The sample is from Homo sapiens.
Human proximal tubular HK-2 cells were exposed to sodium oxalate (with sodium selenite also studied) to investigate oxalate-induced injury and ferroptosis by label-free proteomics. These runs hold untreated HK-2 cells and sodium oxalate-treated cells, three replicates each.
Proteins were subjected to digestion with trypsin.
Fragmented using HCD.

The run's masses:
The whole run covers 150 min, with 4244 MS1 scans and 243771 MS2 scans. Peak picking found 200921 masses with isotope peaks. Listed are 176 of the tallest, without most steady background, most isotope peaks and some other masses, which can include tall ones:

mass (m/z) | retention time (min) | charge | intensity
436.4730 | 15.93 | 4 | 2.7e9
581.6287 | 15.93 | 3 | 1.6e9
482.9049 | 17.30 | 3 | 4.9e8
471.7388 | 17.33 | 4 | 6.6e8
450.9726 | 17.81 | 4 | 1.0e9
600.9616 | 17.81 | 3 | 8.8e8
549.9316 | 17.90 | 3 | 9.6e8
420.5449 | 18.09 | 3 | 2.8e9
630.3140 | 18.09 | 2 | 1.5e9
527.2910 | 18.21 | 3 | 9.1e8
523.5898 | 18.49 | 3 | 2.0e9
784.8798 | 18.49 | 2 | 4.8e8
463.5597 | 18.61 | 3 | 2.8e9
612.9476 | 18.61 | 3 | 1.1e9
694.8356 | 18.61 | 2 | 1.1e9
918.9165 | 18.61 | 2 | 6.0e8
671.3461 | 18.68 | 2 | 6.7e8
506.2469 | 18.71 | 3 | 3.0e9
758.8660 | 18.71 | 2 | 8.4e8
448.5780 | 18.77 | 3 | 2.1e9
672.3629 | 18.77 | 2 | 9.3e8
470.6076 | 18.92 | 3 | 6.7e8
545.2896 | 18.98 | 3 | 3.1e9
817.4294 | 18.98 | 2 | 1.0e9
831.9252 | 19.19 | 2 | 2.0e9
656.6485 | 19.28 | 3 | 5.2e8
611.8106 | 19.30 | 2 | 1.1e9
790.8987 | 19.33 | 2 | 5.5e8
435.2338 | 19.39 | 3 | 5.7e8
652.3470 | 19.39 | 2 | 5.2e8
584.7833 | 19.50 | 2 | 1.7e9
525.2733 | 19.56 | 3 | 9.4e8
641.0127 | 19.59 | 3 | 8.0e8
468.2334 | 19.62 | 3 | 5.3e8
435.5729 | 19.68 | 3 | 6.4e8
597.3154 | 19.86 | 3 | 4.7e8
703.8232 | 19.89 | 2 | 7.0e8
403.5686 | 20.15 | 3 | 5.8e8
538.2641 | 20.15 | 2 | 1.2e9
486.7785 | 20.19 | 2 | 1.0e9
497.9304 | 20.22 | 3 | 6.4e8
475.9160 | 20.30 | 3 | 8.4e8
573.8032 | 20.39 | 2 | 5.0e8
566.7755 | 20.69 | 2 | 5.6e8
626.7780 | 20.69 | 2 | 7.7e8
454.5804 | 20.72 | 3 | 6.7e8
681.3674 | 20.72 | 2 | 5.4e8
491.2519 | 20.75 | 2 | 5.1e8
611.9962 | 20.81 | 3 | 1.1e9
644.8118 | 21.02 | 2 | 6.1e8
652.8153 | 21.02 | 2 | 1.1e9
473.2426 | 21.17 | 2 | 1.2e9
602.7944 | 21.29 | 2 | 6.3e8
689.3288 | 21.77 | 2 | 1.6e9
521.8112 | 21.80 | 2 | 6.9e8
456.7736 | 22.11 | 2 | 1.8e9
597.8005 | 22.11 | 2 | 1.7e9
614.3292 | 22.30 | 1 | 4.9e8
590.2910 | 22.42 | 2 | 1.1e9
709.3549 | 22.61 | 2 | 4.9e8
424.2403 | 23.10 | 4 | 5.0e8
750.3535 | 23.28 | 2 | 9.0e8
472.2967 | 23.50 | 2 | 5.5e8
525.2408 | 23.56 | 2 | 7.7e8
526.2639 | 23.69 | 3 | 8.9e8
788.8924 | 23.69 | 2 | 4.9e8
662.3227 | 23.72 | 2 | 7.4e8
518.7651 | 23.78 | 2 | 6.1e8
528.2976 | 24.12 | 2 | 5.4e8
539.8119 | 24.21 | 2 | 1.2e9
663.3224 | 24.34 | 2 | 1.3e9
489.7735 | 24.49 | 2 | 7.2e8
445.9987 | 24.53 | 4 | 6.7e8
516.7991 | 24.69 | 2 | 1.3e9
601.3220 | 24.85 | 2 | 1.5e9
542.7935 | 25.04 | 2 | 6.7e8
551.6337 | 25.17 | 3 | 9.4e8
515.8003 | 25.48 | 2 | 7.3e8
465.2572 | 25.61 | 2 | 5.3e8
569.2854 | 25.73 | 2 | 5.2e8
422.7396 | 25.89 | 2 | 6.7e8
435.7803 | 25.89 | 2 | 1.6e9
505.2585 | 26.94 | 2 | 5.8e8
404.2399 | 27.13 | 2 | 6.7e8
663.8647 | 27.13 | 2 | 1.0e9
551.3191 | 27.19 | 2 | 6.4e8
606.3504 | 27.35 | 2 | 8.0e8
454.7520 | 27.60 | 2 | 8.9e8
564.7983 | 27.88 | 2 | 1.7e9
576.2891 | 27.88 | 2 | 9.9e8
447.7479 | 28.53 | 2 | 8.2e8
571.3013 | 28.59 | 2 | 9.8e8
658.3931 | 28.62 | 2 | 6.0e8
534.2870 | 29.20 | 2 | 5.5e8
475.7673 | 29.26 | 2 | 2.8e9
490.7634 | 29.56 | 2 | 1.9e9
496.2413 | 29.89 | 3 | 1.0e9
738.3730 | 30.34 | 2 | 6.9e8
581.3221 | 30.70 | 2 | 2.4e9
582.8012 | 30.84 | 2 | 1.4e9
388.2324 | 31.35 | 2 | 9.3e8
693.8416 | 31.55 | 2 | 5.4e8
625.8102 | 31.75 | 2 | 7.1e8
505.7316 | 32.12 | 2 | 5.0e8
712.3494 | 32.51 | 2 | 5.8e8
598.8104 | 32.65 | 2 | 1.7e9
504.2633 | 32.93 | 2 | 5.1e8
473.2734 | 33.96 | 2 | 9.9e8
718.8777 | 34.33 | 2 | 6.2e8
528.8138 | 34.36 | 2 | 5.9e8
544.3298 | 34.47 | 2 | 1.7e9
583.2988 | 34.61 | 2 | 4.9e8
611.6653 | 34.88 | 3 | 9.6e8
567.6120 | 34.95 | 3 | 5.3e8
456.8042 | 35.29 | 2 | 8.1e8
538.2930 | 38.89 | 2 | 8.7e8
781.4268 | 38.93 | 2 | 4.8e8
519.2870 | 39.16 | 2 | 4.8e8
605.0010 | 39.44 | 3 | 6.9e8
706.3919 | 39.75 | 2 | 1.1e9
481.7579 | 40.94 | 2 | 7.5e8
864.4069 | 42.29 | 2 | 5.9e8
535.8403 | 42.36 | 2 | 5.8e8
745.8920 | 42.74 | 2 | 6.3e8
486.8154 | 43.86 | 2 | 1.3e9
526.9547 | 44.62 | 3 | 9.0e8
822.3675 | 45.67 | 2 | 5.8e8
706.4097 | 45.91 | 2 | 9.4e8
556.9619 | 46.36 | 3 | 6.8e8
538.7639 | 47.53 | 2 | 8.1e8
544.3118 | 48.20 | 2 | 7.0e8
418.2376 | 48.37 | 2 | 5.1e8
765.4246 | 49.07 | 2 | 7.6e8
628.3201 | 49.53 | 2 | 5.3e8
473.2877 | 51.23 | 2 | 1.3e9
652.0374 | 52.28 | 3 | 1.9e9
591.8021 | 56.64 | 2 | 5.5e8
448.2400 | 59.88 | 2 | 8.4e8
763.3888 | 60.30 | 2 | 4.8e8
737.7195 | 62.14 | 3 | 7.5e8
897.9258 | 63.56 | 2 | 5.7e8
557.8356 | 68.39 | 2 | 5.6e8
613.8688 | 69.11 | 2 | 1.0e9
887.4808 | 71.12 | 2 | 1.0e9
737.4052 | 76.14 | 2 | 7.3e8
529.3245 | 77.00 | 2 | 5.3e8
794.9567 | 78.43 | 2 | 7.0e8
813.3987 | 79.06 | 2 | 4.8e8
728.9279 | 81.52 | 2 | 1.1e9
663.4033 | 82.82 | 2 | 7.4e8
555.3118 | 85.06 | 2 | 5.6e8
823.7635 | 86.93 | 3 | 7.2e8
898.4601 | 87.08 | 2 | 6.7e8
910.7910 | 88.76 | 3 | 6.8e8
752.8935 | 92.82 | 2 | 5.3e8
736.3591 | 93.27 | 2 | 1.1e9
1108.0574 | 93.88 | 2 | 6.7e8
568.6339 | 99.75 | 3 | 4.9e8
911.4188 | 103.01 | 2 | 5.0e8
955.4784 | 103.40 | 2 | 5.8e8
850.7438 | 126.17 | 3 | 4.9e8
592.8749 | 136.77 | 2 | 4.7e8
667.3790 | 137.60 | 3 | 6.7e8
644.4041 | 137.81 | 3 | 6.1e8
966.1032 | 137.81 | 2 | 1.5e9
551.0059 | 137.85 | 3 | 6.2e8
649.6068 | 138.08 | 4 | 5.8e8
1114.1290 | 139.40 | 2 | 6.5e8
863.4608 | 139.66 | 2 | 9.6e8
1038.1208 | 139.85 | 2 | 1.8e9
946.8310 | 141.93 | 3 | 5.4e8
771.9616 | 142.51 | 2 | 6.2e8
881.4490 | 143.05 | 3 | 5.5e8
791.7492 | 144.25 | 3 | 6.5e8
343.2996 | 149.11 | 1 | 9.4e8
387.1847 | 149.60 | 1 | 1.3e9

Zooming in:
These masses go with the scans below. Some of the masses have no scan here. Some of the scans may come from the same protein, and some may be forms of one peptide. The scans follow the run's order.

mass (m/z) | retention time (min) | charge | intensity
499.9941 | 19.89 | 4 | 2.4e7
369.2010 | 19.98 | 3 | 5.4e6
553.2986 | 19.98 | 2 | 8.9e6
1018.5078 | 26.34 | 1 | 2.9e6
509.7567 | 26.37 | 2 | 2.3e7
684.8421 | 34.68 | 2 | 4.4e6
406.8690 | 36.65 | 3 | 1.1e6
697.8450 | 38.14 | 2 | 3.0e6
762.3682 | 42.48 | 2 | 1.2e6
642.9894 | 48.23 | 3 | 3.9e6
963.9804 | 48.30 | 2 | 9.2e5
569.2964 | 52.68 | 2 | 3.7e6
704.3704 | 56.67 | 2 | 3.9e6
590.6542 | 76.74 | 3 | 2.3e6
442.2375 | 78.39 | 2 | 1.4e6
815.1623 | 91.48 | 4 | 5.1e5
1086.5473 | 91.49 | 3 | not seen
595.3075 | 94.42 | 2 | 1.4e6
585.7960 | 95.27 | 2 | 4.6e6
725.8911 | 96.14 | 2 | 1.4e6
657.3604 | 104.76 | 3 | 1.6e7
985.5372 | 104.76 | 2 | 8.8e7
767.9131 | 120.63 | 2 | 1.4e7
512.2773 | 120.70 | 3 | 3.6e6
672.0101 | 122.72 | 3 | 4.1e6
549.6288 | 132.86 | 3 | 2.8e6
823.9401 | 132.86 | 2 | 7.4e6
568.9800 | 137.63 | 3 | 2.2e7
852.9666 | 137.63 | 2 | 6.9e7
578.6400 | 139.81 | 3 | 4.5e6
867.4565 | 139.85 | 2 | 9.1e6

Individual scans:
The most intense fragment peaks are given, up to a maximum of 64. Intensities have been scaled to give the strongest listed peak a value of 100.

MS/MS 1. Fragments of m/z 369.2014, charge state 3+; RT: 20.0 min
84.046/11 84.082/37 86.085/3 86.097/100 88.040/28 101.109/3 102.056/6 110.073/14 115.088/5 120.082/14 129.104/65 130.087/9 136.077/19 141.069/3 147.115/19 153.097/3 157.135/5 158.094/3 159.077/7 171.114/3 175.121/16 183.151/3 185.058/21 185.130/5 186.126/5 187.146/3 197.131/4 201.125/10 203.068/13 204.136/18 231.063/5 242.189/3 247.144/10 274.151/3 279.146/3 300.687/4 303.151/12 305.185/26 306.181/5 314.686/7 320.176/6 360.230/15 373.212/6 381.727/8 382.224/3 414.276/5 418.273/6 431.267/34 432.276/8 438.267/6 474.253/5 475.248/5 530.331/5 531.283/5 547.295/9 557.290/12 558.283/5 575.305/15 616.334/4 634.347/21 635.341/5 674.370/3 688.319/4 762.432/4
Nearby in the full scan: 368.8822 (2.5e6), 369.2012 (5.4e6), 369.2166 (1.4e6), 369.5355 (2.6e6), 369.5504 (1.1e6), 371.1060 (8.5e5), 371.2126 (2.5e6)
Sequences that fit:
1. DDLKSELTGK, probability 99%
Protein: Annexin A5 (ANXA5, P08758)
Assigned peaks:
mz,ion
84.046,imm. E-H2O
84.082,imm. K-NH3
86.097,imm. L/I
88.040,a1
101.109,imm. K
102.056,imm. E
129.104,y1-H2O
130.087,y1-NH3
147.115,y1
153.097,y3++
186.126,y2-H2O
201.125,y4-NH3++
203.068,a2
204.136,y2
231.063,b2
305.185,y3
373.212,y7-NH3++
381.727,y7++
418.273,y4
438.267,y8++
616.334,y6-H2O
634.347,y6
688.319,b6
762.432,y7

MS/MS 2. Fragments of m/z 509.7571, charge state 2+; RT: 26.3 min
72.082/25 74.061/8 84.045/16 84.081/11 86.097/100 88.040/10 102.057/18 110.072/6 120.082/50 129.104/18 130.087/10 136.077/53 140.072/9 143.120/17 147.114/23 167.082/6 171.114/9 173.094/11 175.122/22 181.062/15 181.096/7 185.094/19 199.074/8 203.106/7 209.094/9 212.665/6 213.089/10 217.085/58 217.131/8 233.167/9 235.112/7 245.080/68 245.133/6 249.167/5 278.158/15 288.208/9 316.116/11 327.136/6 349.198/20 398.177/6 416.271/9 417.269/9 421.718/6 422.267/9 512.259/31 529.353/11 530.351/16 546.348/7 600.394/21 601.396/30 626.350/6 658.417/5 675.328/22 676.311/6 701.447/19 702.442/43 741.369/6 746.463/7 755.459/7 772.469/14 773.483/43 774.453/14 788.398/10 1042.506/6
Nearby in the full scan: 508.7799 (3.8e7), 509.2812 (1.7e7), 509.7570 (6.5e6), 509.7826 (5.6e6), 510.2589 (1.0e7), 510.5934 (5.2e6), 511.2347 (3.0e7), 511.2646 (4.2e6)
Sequences that fit:
1. ETLYYAMK, probability 90%
Protein: Annexin A5 (ANXA5, P08758)
Assigned peaks:
mz,ion
74.061,imm. T
84.045,imm. E-H2O
84.081,imm. K-NH3
86.097,imm. L/I
102.057,a1
129.104,y1-H2O
130.087,y1-NH3
136.077,imm. Y
147.114,y1
203.106,a2
213.089,b2-H2O
278.158,y2
349.198,y3
398.177,internal YYA
512.259,y4
675.328,y5
788.398,y6

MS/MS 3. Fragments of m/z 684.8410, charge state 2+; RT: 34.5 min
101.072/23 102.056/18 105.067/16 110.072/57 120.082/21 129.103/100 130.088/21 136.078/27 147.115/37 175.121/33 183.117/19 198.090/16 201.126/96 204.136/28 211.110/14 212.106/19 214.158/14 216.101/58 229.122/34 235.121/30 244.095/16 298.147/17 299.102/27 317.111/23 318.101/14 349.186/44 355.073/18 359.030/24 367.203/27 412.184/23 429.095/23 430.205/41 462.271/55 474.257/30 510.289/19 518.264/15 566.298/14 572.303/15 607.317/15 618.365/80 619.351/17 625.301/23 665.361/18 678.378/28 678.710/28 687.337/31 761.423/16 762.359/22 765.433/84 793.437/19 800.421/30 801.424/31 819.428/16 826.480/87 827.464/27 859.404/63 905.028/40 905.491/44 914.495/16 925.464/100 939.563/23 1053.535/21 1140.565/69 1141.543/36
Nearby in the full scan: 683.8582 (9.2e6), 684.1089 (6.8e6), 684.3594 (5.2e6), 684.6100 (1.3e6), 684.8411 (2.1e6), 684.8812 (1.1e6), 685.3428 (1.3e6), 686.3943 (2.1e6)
Sequences that fit:
1. EVSQC(cam)FGVLSSR, probability 99%
Protein: DNA damage-binding protein 1 (DDB1, Q16531)
Assigned peaks:
mz,ion
101.072,imm. Q
102.056,a1
120.082,imm. F
175.121,y1
201.126,a2
211.110,b2-H2O
229.122,b2
298.147,b3-H2O
349.186,y3
462.271,y4
518.264,y9-H2O++
618.365,y6
765.433,y7
925.464,y8
1053.535,y9
1140.565,y10

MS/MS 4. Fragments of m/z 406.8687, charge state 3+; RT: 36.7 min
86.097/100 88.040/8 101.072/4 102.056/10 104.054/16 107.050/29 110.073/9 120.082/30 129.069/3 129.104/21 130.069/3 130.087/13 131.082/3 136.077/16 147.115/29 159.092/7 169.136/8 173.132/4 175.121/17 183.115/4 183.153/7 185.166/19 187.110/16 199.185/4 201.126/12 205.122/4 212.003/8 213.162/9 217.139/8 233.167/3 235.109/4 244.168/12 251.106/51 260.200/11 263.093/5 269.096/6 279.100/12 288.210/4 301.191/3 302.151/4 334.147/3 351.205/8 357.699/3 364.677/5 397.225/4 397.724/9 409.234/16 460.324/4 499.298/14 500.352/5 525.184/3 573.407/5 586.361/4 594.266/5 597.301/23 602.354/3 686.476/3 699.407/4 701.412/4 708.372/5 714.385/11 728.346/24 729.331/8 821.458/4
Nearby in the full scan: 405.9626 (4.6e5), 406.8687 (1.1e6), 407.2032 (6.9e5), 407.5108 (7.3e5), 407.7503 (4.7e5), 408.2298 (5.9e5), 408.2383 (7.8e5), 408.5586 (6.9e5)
Sequences that fit:
1. DYVIMGMPHR, probability 95%
Protein: 2-oxoglutarate dehydrogenase complex component E1 (OGDH, Q02218)
Assigned peaks:
mz,ion
86.097,imm. L/I
88.040,a1
104.054,imm. M
110.073,imm. H
136.077,imm. Y
175.121,y1
185.166,internal VI-CO
205.122,y3++
213.162,internal VI
251.106,a2
279.100,b2
364.677,y6++
409.234,y3
597.301,y5
728.346,y6

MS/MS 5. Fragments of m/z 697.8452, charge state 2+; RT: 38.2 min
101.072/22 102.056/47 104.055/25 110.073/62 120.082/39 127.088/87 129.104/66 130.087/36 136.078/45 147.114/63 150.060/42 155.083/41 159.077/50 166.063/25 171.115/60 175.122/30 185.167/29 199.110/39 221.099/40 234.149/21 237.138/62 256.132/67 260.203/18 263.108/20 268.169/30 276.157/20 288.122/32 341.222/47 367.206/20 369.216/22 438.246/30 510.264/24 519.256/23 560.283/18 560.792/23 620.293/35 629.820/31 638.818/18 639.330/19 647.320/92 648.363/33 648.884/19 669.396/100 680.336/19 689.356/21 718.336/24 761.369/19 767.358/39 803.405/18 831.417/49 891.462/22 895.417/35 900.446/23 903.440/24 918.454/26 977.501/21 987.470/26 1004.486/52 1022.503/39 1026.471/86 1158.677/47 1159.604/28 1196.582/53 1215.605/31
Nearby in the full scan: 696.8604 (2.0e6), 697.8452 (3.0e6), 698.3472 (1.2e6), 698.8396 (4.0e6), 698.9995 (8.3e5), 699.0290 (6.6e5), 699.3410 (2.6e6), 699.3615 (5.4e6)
Sequences that fit:
1. TPGIMQFTNEEK, probability 99%
Protein: 2-oxoglutarate dehydrogenase complex component E1 (OGDH, Q02218)
Assigned peaks:
mz,ion
101.072,imm. Q
102.056,imm. E
104.055,imm. M
120.082,imm. F
129.104,y1-H2O
130.087,y1-NH3
147.114,y1
171.115,a2
199.110,b2
256.132,b3
268.169,internal PGI
276.157,y2
341.222,a4
369.216,b4
519.256,y4
620.293,y5
647.320,y11++
767.358,y6
895.417,y7
1026.471,y8
1196.582,y10

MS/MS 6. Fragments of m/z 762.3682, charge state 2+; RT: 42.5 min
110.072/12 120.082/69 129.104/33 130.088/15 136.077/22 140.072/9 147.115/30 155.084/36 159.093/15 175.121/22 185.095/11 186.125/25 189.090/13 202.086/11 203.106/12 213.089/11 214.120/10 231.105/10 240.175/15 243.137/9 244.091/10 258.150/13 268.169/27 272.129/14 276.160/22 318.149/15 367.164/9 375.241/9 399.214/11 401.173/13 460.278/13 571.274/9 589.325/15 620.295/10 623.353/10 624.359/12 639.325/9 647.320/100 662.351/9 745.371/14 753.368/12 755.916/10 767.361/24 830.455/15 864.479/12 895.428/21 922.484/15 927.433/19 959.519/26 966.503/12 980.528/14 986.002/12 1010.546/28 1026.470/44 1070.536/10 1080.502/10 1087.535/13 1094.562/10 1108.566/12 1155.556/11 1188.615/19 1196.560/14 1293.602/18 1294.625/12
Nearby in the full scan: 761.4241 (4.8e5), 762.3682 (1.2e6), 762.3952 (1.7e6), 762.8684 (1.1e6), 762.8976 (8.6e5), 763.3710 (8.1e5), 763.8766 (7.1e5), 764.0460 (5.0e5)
Against scan 5, this peptide measures about 129.05 Da heavier. The peaks in common include that scan's y1, y2, y5, y6, y7, y8, y10 and y11++.
Sequences that fit:
1. ETPGIMQFTNEEK, probability 99%
Protein: 2-oxoglutarate dehydrogenase complex component E1 (OGDH, Q02218)
Assigned peaks:
mz,ion
120.082,imm. F
129.104,y1-H2O
130.088,y1-NH3
147.115,y1
203.106,a2
213.089,b2-H2O
231.105,b2
258.150,y2-H2O
268.169,internal PGI
276.160,y2
367.164,b4-H2O
399.214,internal PGIM
620.295,y5
647.320,y11++
753.368,p-H2O++
767.361,y6
895.428,y7
1026.470,y8
1196.560,y10

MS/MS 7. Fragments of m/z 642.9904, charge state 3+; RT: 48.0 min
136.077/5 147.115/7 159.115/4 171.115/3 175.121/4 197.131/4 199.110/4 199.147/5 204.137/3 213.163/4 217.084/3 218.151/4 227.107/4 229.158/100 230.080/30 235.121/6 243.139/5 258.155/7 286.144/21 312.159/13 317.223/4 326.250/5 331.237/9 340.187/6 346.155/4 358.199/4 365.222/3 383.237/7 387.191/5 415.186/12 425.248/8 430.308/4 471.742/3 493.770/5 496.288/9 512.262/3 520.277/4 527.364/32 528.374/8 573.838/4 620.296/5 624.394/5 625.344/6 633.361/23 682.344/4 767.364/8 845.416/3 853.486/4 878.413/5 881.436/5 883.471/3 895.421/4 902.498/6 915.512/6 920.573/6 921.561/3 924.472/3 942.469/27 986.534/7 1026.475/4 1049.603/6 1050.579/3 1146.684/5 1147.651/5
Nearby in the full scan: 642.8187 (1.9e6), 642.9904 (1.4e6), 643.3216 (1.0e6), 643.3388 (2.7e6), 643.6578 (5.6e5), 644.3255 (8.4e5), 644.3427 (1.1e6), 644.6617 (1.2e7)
Relative to scan 6, this peptide measures about 403.23 Da heavier. Recurring here: scan 6's y1, y5, y6, y7 and y8.
Sequences that fit:
1. QKFETPGIMQFTNEEK, probability 90%
Protein: 2-oxoglutarate dehydrogenase complex component E1 (OGDH, Q02218)
Assigned peaks:
mz,ion
147.115,y1
387.191,y3-H2O
620.296,y5
767.364,y6
878.413,y7-NH3
883.471,b8-H2O
895.421,y7
1026.475,y8

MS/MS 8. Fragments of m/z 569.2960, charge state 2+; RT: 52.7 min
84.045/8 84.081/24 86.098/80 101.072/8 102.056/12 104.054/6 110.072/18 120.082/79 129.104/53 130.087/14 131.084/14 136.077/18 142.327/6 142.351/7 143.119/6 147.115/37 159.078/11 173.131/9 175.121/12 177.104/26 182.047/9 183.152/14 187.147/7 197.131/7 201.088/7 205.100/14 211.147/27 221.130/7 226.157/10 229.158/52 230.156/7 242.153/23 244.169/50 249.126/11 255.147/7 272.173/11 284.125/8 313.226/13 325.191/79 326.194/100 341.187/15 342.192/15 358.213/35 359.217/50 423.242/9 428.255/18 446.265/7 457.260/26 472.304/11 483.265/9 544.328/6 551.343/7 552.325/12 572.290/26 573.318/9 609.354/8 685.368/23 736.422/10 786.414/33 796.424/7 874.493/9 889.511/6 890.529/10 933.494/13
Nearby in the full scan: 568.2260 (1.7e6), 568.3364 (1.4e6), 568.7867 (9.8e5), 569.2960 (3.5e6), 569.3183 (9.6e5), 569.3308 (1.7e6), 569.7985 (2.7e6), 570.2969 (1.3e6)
Sequences that fit:
1. GFFTLDGQPR, probability 99%
Protein: 2-oxoglutarate dehydrogenase complex component E1 (OGDH, Q02218)
Assigned peaks:
mz,ion
84.045,imm. Q-NH3
86.098,imm. L/I
101.072,imm. Q
120.082,imm. F
175.121,y1
177.104,a2
205.100,b2
255.147,y2-NH3
272.173,y2
457.260,y4
572.290,y5
685.368,y6
786.414,y7
933.494,y8

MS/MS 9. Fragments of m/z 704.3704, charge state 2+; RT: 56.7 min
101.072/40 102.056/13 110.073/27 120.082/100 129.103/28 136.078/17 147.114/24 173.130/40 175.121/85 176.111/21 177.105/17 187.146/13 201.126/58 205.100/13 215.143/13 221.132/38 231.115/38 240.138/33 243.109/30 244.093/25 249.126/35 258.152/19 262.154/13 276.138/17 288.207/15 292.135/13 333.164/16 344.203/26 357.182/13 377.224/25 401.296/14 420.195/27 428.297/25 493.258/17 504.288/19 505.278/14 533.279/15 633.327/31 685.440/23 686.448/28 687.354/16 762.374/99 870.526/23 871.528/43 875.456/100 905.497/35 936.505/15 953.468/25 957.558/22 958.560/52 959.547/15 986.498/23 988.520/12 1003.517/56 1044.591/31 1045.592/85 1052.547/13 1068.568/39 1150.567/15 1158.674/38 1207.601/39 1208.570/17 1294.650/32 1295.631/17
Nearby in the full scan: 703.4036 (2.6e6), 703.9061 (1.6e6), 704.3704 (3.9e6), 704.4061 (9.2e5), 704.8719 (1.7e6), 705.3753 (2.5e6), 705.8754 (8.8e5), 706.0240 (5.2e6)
Sequences that fit:
1. ISGFQIEETIDR, probability 99%
Protein: Annexin A5 (ANXA5, P08758)
Assigned peaks:
mz,ion
101.072,imm. Q
102.056,imm. E
120.082,imm. F
173.130,a2
175.121,y1
201.126,b2
240.138,b3-H2O
258.152,b3
292.135,internal SGF
420.195,internal SGFQ
493.258,y8-H2O++
504.288,y4
533.279,b5
633.327,y5
762.374,y6
875.456,y7
986.498,y8-NH3
1003.517,y8
1207.601,y10
1294.650,y11

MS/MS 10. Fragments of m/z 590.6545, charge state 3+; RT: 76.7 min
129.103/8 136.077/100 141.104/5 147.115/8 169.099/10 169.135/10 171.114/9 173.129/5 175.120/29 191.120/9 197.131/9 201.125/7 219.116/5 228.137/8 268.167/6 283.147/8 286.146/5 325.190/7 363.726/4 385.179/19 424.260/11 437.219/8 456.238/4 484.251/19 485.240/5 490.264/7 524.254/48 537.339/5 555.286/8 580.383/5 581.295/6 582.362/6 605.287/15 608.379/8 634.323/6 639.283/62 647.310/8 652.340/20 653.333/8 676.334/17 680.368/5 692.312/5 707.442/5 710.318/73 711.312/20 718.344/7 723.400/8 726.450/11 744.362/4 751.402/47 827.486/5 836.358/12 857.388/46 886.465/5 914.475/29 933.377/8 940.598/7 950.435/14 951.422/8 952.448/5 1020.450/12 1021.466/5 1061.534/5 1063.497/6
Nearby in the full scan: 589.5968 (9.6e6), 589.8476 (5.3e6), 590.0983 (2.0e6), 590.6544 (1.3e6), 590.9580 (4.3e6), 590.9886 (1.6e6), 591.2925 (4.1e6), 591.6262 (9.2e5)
Sequences that fit:
1. LGLPVGAVINC(cam)ADNTGAK, probability 90%
Protein: Large ribosomal subunit protein uL14 (RPL23, P62829)
Assigned peaks:
mz,ion
129.103,y1-H2O
147.115,y1
171.114,b2
201.125,y2-NH3
490.264,y5
537.339,b6
580.383,a7
605.287,y6
608.379,b7
676.334,y7
707.442,b8
836.358,y8
933.377,y9-NH3
1063.497,y10

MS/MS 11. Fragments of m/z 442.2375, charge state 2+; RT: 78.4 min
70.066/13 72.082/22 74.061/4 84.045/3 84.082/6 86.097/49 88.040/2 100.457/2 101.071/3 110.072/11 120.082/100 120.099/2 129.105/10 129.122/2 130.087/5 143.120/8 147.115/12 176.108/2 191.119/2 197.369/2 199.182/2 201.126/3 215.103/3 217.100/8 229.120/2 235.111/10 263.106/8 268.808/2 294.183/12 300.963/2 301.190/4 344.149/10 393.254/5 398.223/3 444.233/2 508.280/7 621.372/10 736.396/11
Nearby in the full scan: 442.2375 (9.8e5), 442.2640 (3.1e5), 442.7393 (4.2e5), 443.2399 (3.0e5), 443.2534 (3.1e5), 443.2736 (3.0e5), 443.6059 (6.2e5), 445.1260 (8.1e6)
Sequences that fit:
1. FDLDVFK, probability 99%
Protein: 2-oxoglutarate dehydrogenase complex component E1 (OGDH, Q02218)
Assigned peaks:
mz,ion
72.082,imm. V
84.082,imm. K-NH3
86.097,imm. L/I
88.040,imm. D
120.082,imm. F
129.105,y1-H2O
130.087,y1-NH3
147.115,y1
201.126,internal DL-CO
229.120,internal DL
235.111,a2
263.106,b2
294.183,y2
344.149,internal DLD
393.254,y3
508.280,y4
621.372,y5
736.396,y6

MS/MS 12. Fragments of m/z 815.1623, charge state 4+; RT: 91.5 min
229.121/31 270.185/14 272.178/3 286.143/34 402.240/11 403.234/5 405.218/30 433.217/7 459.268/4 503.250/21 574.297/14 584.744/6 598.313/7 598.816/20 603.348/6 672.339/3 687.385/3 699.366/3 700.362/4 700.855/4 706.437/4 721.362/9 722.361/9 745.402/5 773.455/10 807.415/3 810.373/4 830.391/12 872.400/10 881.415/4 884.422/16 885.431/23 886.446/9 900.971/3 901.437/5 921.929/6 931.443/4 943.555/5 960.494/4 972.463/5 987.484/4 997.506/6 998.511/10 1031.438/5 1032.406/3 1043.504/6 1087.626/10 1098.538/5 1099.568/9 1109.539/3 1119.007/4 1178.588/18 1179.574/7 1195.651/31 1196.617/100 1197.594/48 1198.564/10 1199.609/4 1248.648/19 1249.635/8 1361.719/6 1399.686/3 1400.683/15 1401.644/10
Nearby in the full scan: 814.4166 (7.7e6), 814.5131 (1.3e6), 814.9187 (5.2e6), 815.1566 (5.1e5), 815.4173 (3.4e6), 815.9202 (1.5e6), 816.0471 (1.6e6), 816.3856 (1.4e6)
Sequences that fit:
1. DHC(cam)VQHLPDGSVTVESVLLQAAAPSEDPGTK, probability 60%
Protein: Integrator complex subunit 11 (INTS11, Q5TA45), if the peptide is right
Assigned peaks:
mz,ion
402.240,y4
699.366,y14++
830.391,y8
872.400,b7-H2O
901.437,y9
921.929,b17-H2O++
972.463,y10
987.484,b18++
1043.504,y11

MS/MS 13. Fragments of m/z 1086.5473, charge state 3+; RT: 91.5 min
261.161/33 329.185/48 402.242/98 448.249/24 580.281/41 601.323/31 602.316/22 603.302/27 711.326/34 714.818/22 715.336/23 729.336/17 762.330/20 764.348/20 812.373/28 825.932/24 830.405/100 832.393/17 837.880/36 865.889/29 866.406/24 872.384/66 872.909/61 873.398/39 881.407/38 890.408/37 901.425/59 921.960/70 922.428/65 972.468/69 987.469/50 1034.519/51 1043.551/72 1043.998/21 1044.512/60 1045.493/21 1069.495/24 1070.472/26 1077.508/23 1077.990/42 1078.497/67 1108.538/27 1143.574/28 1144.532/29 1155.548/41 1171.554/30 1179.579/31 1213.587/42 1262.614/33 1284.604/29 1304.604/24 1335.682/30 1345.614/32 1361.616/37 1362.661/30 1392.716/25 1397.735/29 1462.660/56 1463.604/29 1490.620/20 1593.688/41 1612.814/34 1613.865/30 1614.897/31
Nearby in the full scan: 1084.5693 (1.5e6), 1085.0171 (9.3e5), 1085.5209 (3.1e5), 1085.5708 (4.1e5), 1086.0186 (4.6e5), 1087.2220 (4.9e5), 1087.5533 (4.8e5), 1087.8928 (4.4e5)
Sequences that fit:
1. DHC(cam)VQHLPDGSVTVESVLLQAAAPSEDPGTK, probability 90%
Protein: Integrator complex subunit 11 (INTS11, Q5TA45)
Assigned peaks:
mz,ion
402.242,y4
714.818,b13-H2O++
715.336,y7-H2O
764.348,b14-H2O++
812.373,y8-H2O
830.405,y8
837.880,b15++
872.384,b7-H2O
881.407,b16++
890.408,b7
901.425,y9
922.428,b17-NH3++
972.468,y10
987.469,b18++
1043.998,b19++
1143.574,b21++
1171.554,y12
1345.614,b12
1362.661,b26-NH3++
1397.735,y14

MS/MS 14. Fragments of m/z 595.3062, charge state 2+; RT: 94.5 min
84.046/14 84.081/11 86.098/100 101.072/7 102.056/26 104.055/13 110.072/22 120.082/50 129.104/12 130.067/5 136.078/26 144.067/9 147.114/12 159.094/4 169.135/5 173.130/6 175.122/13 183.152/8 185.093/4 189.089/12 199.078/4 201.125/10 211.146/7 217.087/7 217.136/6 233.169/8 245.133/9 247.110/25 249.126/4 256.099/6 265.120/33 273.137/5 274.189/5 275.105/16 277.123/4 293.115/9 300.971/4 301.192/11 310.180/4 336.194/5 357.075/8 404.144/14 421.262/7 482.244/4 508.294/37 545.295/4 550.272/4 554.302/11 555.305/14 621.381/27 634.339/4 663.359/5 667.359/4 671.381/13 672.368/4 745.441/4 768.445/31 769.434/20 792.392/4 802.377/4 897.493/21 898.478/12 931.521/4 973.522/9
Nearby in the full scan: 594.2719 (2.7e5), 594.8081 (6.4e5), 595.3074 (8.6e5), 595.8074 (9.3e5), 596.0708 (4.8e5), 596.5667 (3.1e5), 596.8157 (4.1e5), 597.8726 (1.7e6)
Sequences that fit:
1. EYEFLSFVR, probability 99%
Protein: Oligoribonuclease, mitochondrial (REXO2, Q9Y3B8)
Assigned peaks:
mz,ion
84.046,imm. E-H2O
86.098,imm. L/I
102.056,a1
120.082,imm. F
136.078,imm. Y
173.130,internal LS-CO
175.122,y1
201.125,internal LS
249.126,internal EF-CO
265.120,a2
274.189,y2
275.105,b2-H2O
277.123,internal EF
293.115,b2
404.144,b3-H2O
421.262,y3
508.294,y4
621.381,y5
768.445,y6
897.493,y7

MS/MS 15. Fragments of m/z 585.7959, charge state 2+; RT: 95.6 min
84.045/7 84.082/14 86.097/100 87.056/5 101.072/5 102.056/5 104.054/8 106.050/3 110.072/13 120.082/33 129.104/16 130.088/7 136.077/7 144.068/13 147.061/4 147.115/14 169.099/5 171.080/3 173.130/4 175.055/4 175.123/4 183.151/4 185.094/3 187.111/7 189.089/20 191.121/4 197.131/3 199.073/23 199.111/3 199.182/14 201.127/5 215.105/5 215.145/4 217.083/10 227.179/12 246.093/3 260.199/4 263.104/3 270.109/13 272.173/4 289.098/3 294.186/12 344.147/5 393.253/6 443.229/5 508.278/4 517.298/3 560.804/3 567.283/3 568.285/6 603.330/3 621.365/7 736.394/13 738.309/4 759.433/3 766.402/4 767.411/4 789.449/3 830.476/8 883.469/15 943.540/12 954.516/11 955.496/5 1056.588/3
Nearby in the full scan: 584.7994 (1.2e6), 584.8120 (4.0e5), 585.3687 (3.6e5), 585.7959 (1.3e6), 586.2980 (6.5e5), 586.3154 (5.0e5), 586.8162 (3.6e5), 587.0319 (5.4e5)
Relative to scan 11, the neutral mass is about 287.12 Da heavier. Recurring here: that scan's y1, y2, y3, y4, y5 and y6.
Sequences that fit:
1. DTAFDLDVFK, probability 99%
Protein: 2-oxoglutarate dehydrogenase complex component E1 (OGDH, Q02218)
Assigned peaks:
mz,ion
84.082,imm. K-NH3
86.097,imm. L/I
120.082,imm. F
129.104,y1-H2O
130.088,y1-NH3
147.115,y1
187.111,internal DV-CO
189.089,a2
199.073,b2-H2O
215.105,internal DV
217.083,b2
263.104,internal FD
270.109,b3-H2O
294.186,y2
344.147,internal DLD
393.253,y3
508.278,y4
621.365,y5
736.394,y6
883.469,y7
954.516,y8

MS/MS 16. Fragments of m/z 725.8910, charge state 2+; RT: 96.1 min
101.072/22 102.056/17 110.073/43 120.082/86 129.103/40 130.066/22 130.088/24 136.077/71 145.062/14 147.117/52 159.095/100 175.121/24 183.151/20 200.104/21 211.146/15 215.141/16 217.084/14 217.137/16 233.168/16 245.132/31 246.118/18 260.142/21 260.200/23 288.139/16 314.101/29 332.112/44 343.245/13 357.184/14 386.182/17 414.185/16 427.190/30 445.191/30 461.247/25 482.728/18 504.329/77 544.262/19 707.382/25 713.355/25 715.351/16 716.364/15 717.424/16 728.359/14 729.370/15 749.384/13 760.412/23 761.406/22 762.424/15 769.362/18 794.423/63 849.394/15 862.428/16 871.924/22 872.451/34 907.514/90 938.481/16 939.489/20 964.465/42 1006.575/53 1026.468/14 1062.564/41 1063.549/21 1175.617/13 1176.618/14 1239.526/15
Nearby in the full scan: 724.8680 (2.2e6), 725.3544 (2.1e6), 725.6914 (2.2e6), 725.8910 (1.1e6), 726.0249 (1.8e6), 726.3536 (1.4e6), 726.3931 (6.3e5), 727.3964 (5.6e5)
Sequences that fit:
1. DDTLVLSFVGQTR, probability 99%
Protein: DNA damage-binding protein 1 (DDB1, Q16531)
Assigned peaks:
mz,ion
101.072,imm. Q
120.082,imm. F
175.121,y1
314.101,b3-H2O
332.112,b3
427.190,b4-H2O
445.191,b4
461.247,y4
544.262,b5
707.382,y6
794.423,y7
907.514,y8
1006.575,y9
1175.617,b11
1176.618,b11 isotope

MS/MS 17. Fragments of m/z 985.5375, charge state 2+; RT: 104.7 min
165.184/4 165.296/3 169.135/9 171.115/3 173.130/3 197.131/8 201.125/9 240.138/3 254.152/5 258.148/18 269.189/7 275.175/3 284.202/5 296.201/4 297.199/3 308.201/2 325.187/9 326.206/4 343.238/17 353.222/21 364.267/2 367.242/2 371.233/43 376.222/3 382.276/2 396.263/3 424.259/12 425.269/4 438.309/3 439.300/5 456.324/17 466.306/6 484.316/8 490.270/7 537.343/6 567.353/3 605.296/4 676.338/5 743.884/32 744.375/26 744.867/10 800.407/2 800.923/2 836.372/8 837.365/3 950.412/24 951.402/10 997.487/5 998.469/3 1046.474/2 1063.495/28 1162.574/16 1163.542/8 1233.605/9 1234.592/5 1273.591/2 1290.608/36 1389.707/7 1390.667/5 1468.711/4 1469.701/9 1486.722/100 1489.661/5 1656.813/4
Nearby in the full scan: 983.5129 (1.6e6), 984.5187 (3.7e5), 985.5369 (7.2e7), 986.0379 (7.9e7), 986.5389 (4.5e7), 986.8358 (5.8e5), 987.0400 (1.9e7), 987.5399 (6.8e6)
Relative to scan 10, this peptide measures about 200.12 Da heavier. Shared peaks include that scan's y5, y6, y7, y8 and y10. Shifted by that mass: that scan's b2 to 371.233 (b4 here).
Sequences that fit:
1. ISLGLPVGAVINC(cam)ADNTGAK, probability 99%
Protein: Large ribosomal subunit protein uL14 (RPL23, P62829)
Assigned peaks:
mz,ion
169.135,internal PV-CO
171.115,internal LG
173.130,a2
197.131,internal PV
201.125,b2
254.152,internal PVG
258.148,y3-NH3
275.175,y3
284.202,internal LGL
296.201,b3-H2O
343.238,a4
353.222,b4-H2O
371.233,b4
376.222,y4
424.259,internal PVGAV
456.324,a5
466.306,b5-H2O
484.316,b5
490.270,y5
537.343,internal PVGAVI
605.296,y6
676.338,y7
743.884,y15++
800.407,y16++
836.372,y8
950.412,y9
1046.474,y10-NH3
1063.495,y10
1162.574,y11
1233.605,y12
1273.591,y13-NH3
1290.608,y13
1389.707,y14
1468.711,y15-H2O
1469.701,y15-NH3
1486.722,y15
1656.813,y17

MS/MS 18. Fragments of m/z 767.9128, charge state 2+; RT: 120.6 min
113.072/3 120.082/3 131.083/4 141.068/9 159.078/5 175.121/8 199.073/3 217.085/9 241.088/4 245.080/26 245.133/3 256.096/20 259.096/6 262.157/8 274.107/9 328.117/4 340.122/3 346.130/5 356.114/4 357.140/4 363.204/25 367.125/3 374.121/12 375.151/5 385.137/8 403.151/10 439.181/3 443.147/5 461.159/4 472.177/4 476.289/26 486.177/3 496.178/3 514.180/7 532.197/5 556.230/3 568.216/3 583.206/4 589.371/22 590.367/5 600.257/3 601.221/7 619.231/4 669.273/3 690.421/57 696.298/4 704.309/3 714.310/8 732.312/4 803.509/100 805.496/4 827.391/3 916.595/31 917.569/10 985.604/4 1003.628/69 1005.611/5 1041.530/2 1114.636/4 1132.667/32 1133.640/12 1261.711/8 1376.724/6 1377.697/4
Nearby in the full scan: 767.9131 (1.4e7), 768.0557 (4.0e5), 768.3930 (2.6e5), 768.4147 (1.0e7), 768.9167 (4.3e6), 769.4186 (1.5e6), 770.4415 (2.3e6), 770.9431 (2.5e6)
Sequences that fit:
1. GTDEESILTLLTSR, probability 99%
Protein: Annexin A5 (ANXA5, P08758)
Assigned peaks:
mz,ion
131.083,a2
141.068,b2-H2O
159.078,b2
175.121,y1
199.073,internal TD-H2O
217.085,internal TD
245.080,internal DE
256.096,b3-H2O
259.096,internal EE
262.157,y2
274.107,b3
328.117,internal TDE-H2O
346.130,internal TDE
363.204,y3
385.137,b4-H2O
403.151,b4
461.159,internal DEES
476.289,y4
514.180,b5-H2O
532.197,b5
589.371,y5
601.221,b6-H2O
619.231,b6
690.421,y6
714.310,b7-H2O
732.312,b7
803.509,y7
827.391,b8-H2O
916.595,y8
985.604,y9-H2O
1003.628,y9
1041.530,b10-H2O
1132.667,y10
1261.711,y11

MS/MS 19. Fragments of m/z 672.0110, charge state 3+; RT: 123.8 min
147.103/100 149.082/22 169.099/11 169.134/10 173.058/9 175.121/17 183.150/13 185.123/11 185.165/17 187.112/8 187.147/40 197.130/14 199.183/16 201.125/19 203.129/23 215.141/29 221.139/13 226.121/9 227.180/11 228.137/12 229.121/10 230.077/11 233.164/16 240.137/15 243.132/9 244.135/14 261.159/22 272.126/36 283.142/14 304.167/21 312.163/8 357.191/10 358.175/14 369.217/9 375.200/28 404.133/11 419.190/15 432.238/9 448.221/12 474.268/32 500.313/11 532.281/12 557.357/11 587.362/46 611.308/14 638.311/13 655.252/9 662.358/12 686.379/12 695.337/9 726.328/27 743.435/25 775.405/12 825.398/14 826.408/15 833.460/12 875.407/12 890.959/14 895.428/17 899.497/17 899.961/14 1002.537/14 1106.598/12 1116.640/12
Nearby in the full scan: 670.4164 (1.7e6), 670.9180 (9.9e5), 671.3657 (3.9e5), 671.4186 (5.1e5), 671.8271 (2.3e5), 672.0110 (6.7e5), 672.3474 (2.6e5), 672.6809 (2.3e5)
Sequences that fit:
1. DGVFLYFEDNAGVIVNNK, probability 99%
Protein: Large ribosomal subunit protein uL14 (RPL23, P62829)
Assigned peaks:
mz,ion
173.058,b2
228.137,internal AGV
229.121,y4-NH3++
261.159,y2
272.126,b3
304.167,internal GVF
357.191,y3-H2O
358.175,y3-NH3
375.200,y3
419.190,b4
474.268,y4
532.281,b5
587.362,y5
695.337,b6
743.435,y7

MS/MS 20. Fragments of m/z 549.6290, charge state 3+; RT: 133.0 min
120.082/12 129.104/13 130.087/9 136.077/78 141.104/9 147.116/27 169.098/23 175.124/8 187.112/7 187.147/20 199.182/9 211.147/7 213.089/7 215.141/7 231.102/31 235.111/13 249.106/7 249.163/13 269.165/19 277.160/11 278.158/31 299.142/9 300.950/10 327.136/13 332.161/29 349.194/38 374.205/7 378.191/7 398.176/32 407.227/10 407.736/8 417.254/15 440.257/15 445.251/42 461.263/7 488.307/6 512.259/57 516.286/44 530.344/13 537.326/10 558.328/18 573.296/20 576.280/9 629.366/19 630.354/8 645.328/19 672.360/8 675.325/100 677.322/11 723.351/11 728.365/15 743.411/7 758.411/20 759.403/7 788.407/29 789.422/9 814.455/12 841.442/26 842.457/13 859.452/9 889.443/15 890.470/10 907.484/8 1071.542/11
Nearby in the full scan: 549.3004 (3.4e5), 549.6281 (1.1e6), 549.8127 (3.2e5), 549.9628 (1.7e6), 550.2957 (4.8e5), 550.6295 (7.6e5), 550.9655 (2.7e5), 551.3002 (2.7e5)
Relative to scan 2, the neutral mass is about 628.37 Da heavier. The peaks in common include that scan's y1, y2, y3, y4, y5 and y6.
Sequences that fit:
1. IPAYLAETLYYAMK, probability 99%
Protein: Annexin A5 (ANXA5, P08758)
Assigned peaks:
mz,ion
129.104,y1-H2O
130.087,y1-NH3
136.077,imm. Y
141.104,internal PA-CO
147.116,y1
169.098,internal PA
187.147,internal TL-CO
211.147,b2
213.089,internal ET-H2O
215.141,internal TL
231.102,internal ET
235.111,internal AY
278.158,y2
299.142,internal YY-CO
327.136,internal YY
332.161,y3-NH3
349.194,y3
398.176,internal YYA
417.254,a4
445.251,b4
512.259,y4
516.286,internal PAYLA
558.328,b5
629.366,b6
645.328,internal PAYLAE
675.325,y5
758.411,b7
788.407,y6
841.442,b8-H2O
859.452,b8
889.443,y7
1071.542,y9-H2O

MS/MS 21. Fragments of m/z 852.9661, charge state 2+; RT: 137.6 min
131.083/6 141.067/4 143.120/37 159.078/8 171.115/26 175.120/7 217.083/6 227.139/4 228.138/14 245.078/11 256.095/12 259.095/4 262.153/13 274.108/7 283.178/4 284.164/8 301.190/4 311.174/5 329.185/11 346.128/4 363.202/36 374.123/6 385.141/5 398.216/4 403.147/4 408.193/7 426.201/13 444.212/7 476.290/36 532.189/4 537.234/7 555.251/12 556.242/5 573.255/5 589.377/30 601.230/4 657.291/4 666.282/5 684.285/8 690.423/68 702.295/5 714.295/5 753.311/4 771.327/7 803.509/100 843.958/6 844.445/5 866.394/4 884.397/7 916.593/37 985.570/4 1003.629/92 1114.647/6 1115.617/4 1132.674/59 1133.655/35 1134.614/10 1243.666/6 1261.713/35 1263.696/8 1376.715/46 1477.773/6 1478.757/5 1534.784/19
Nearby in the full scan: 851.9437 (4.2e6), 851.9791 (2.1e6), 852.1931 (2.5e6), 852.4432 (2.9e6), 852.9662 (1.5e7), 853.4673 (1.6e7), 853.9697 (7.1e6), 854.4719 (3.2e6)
Compared with scan 18, this peptide measures about 170.11 Da heavier. Recurring here: that scan's y4, y5, y6, y7, y8, y9, y10 and y11. Moved by the same mass: scan 18's b2 to 329.185 (b4 here), b3 to 444.212 (b5 here), b4 to 573.255 (b6 here), b5 to 702.295 (b7 here).
Sequences that fit:
1. GLGTDEESILTLLTSR, probability 99%
Protein: Annexin A5 (ANXA5, P08758)
Assigned peaks:
mz,ion
131.083,internal GT-CO
141.067,internal GT-H2O
143.120,a2
159.078,internal GT
171.115,b2
175.120,y1
217.083,internal TD
228.138,b3
245.078,internal DE
256.095,internal GTD-H2O
259.095,internal EE
262.153,y2
274.108,internal GTD
301.190,a4
311.174,b4-H2O
329.185,b4
346.128,internal TDE
363.202,y3
374.123,internal DEE
403.147,internal GTDE
426.201,b5-H2O
444.212,b5
476.290,y4
555.251,b6-H2O
573.255,b6
589.377,y5
684.285,b7-H2O
690.423,y6
702.295,b7
771.327,b8-H2O
803.509,y7
843.958,p-H2O++
844.445,p-NH3++
884.397,b9-H2O
916.593,y8
1003.629,y9
1114.647,y10-H2O
1115.617,y10-NH3
1132.674,y10
1261.713,y11
1376.715,y12
1477.773,y13
1534.784,y14

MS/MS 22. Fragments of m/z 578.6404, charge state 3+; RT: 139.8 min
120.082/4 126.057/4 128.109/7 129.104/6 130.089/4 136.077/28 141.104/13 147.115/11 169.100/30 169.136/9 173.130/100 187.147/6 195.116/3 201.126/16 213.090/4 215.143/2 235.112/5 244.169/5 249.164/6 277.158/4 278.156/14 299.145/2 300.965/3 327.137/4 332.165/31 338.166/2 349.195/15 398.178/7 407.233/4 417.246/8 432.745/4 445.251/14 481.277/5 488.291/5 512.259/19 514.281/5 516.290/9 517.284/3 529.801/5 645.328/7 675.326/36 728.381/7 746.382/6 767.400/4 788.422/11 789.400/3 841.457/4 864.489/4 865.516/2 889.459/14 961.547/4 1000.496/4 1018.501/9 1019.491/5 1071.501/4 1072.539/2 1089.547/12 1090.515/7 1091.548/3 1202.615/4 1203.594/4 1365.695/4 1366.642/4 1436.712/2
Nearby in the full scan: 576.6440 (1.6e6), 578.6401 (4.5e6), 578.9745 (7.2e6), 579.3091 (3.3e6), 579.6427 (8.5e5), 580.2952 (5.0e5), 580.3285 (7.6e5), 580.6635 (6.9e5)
Compared with scan 20, the neutral mass is about 87.03 Da heavier. Shared peaks include that scan's y1, y2, y3, y4, y5 and y7.
Sequences that fit:
1. SIPAYLAETLYYAMK, probability 99%
Protein: Annexin A5 (ANXA5, P08758)
Assigned peaks:
mz,ion
129.104,y1-H2O
130.089,y1-NH3
136.077,imm. Y
141.104,internal PA-CO
147.115,y1
169.100,internal PA
173.130,a2
187.147,internal TL-CO
201.126,b2
215.143,internal TL
235.112,internal AY
249.164,internal YL-CO
277.158,internal YL
278.156,y2
299.145,internal YY-CO
327.137,internal YY
332.165,y3-NH3
338.166,y5++
349.195,y3
398.178,internal YYA
445.251,internal IPAY
512.259,y4
516.290,internal PAYLA
645.328,internal PAYLAE
675.326,y5
767.400,y13++
889.459,y7
1000.496,y8-H2O
1018.501,y8
1089.547,y9
1202.615,y10
1365.695,y11
1436.712,y12

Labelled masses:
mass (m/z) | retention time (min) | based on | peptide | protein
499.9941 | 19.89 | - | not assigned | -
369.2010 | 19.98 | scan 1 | DDLKSELTGK | ANXA5
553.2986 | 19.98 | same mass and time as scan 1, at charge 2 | DDLKSELTGK | ANXA5
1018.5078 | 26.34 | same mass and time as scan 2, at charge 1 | ETLYYAMK | ANXA5
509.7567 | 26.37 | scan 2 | ETLYYAMK | ANXA5
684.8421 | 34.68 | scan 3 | EVSQC(cam)FGVLSSR | DDB1
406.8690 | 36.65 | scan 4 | DYVIMGMPHR | OGDH
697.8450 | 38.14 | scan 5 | TPGIMQFTNEEK | OGDH
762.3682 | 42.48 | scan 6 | ETPGIMQFTNEEK | OGDH
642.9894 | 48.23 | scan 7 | QKFETPGIMQFTNEEK | OGDH
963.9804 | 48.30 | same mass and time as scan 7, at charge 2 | QKFETPGIMQFTNEEK | OGDH
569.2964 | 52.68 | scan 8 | GFFTLDGQPR | OGDH
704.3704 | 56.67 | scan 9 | ISGFQIEETIDR | ANXA5
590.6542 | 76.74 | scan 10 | LGLPVGAVINC(cam)ADNTGAK | RPL23
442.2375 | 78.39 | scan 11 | FDLDVFK | OGDH
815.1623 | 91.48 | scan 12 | DHC(cam)VQHLPDGSVTVESVLLQAAAPSEDPGTK (uncertain) | INTS11, if the peptide is right
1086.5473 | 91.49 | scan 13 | DHC(cam)VQHLPDGSVTVESVLLQAAAPSEDPGTK | INTS11
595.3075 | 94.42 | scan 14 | EYEFLSFVR | REXO2
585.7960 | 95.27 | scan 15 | DTAFDLDVFK | OGDH
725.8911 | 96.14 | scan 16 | DDTLVLSFVGQTR | DDB1
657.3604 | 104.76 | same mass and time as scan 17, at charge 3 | ISLGLPVGAVINC(cam)ADNTGAK | RPL23
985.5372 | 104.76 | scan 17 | ISLGLPVGAVINC(cam)ADNTGAK | RPL23
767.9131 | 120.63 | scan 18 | GTDEESILTLLTSR | ANXA5
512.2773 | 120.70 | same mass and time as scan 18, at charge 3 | GTDEESILTLLTSR | ANXA5
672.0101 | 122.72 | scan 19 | DGVFLYFEDNAGVIVNNK | RPL23
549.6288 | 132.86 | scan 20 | IPAYLAETLYYAMK | ANXA5
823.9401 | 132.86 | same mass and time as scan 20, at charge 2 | IPAYLAETLYYAMK | ANXA5
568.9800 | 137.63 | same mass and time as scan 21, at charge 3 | GLGTDEESILTLLTSR | ANXA5
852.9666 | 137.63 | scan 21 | GLGTDEESILTLLTSR | ANXA5
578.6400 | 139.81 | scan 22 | SIPAYLAETLYYAMK | ANXA5
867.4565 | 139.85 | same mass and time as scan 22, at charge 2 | SIPAYLAETLYYAMK | ANXA5

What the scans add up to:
- Scans 1, 2, 9, 18, 20, 21 and 22: 7 peptides of Annexin A5 (ANXA5, P08758). These scans cover residues 30-45, 67-76, 216-227 and 246-260 of its 320 residues.
- Scans 3 and 16: 2 peptides of DNA damage-binding protein 1 (DDB1, Q16531). These scans cover residues 422-434 and 728-739 of its 1140 residues.
- Scans 4, 5, 6, 7, 8, 11 and 15: 7 peptides of 2-oxoglutarate dehydrogenase complex component E1 (OGDH, Q02218). These scans cover residues 236-251, 303-312, 591-600 and 1011-1020 of its 1023 residues.
- Scans 10, 17 and 19: 3 peptides of Large ribosomal subunit protein uL14 (RPL23, P62829). These scans cover residues 16-35 and 92-109 of its 140 residues.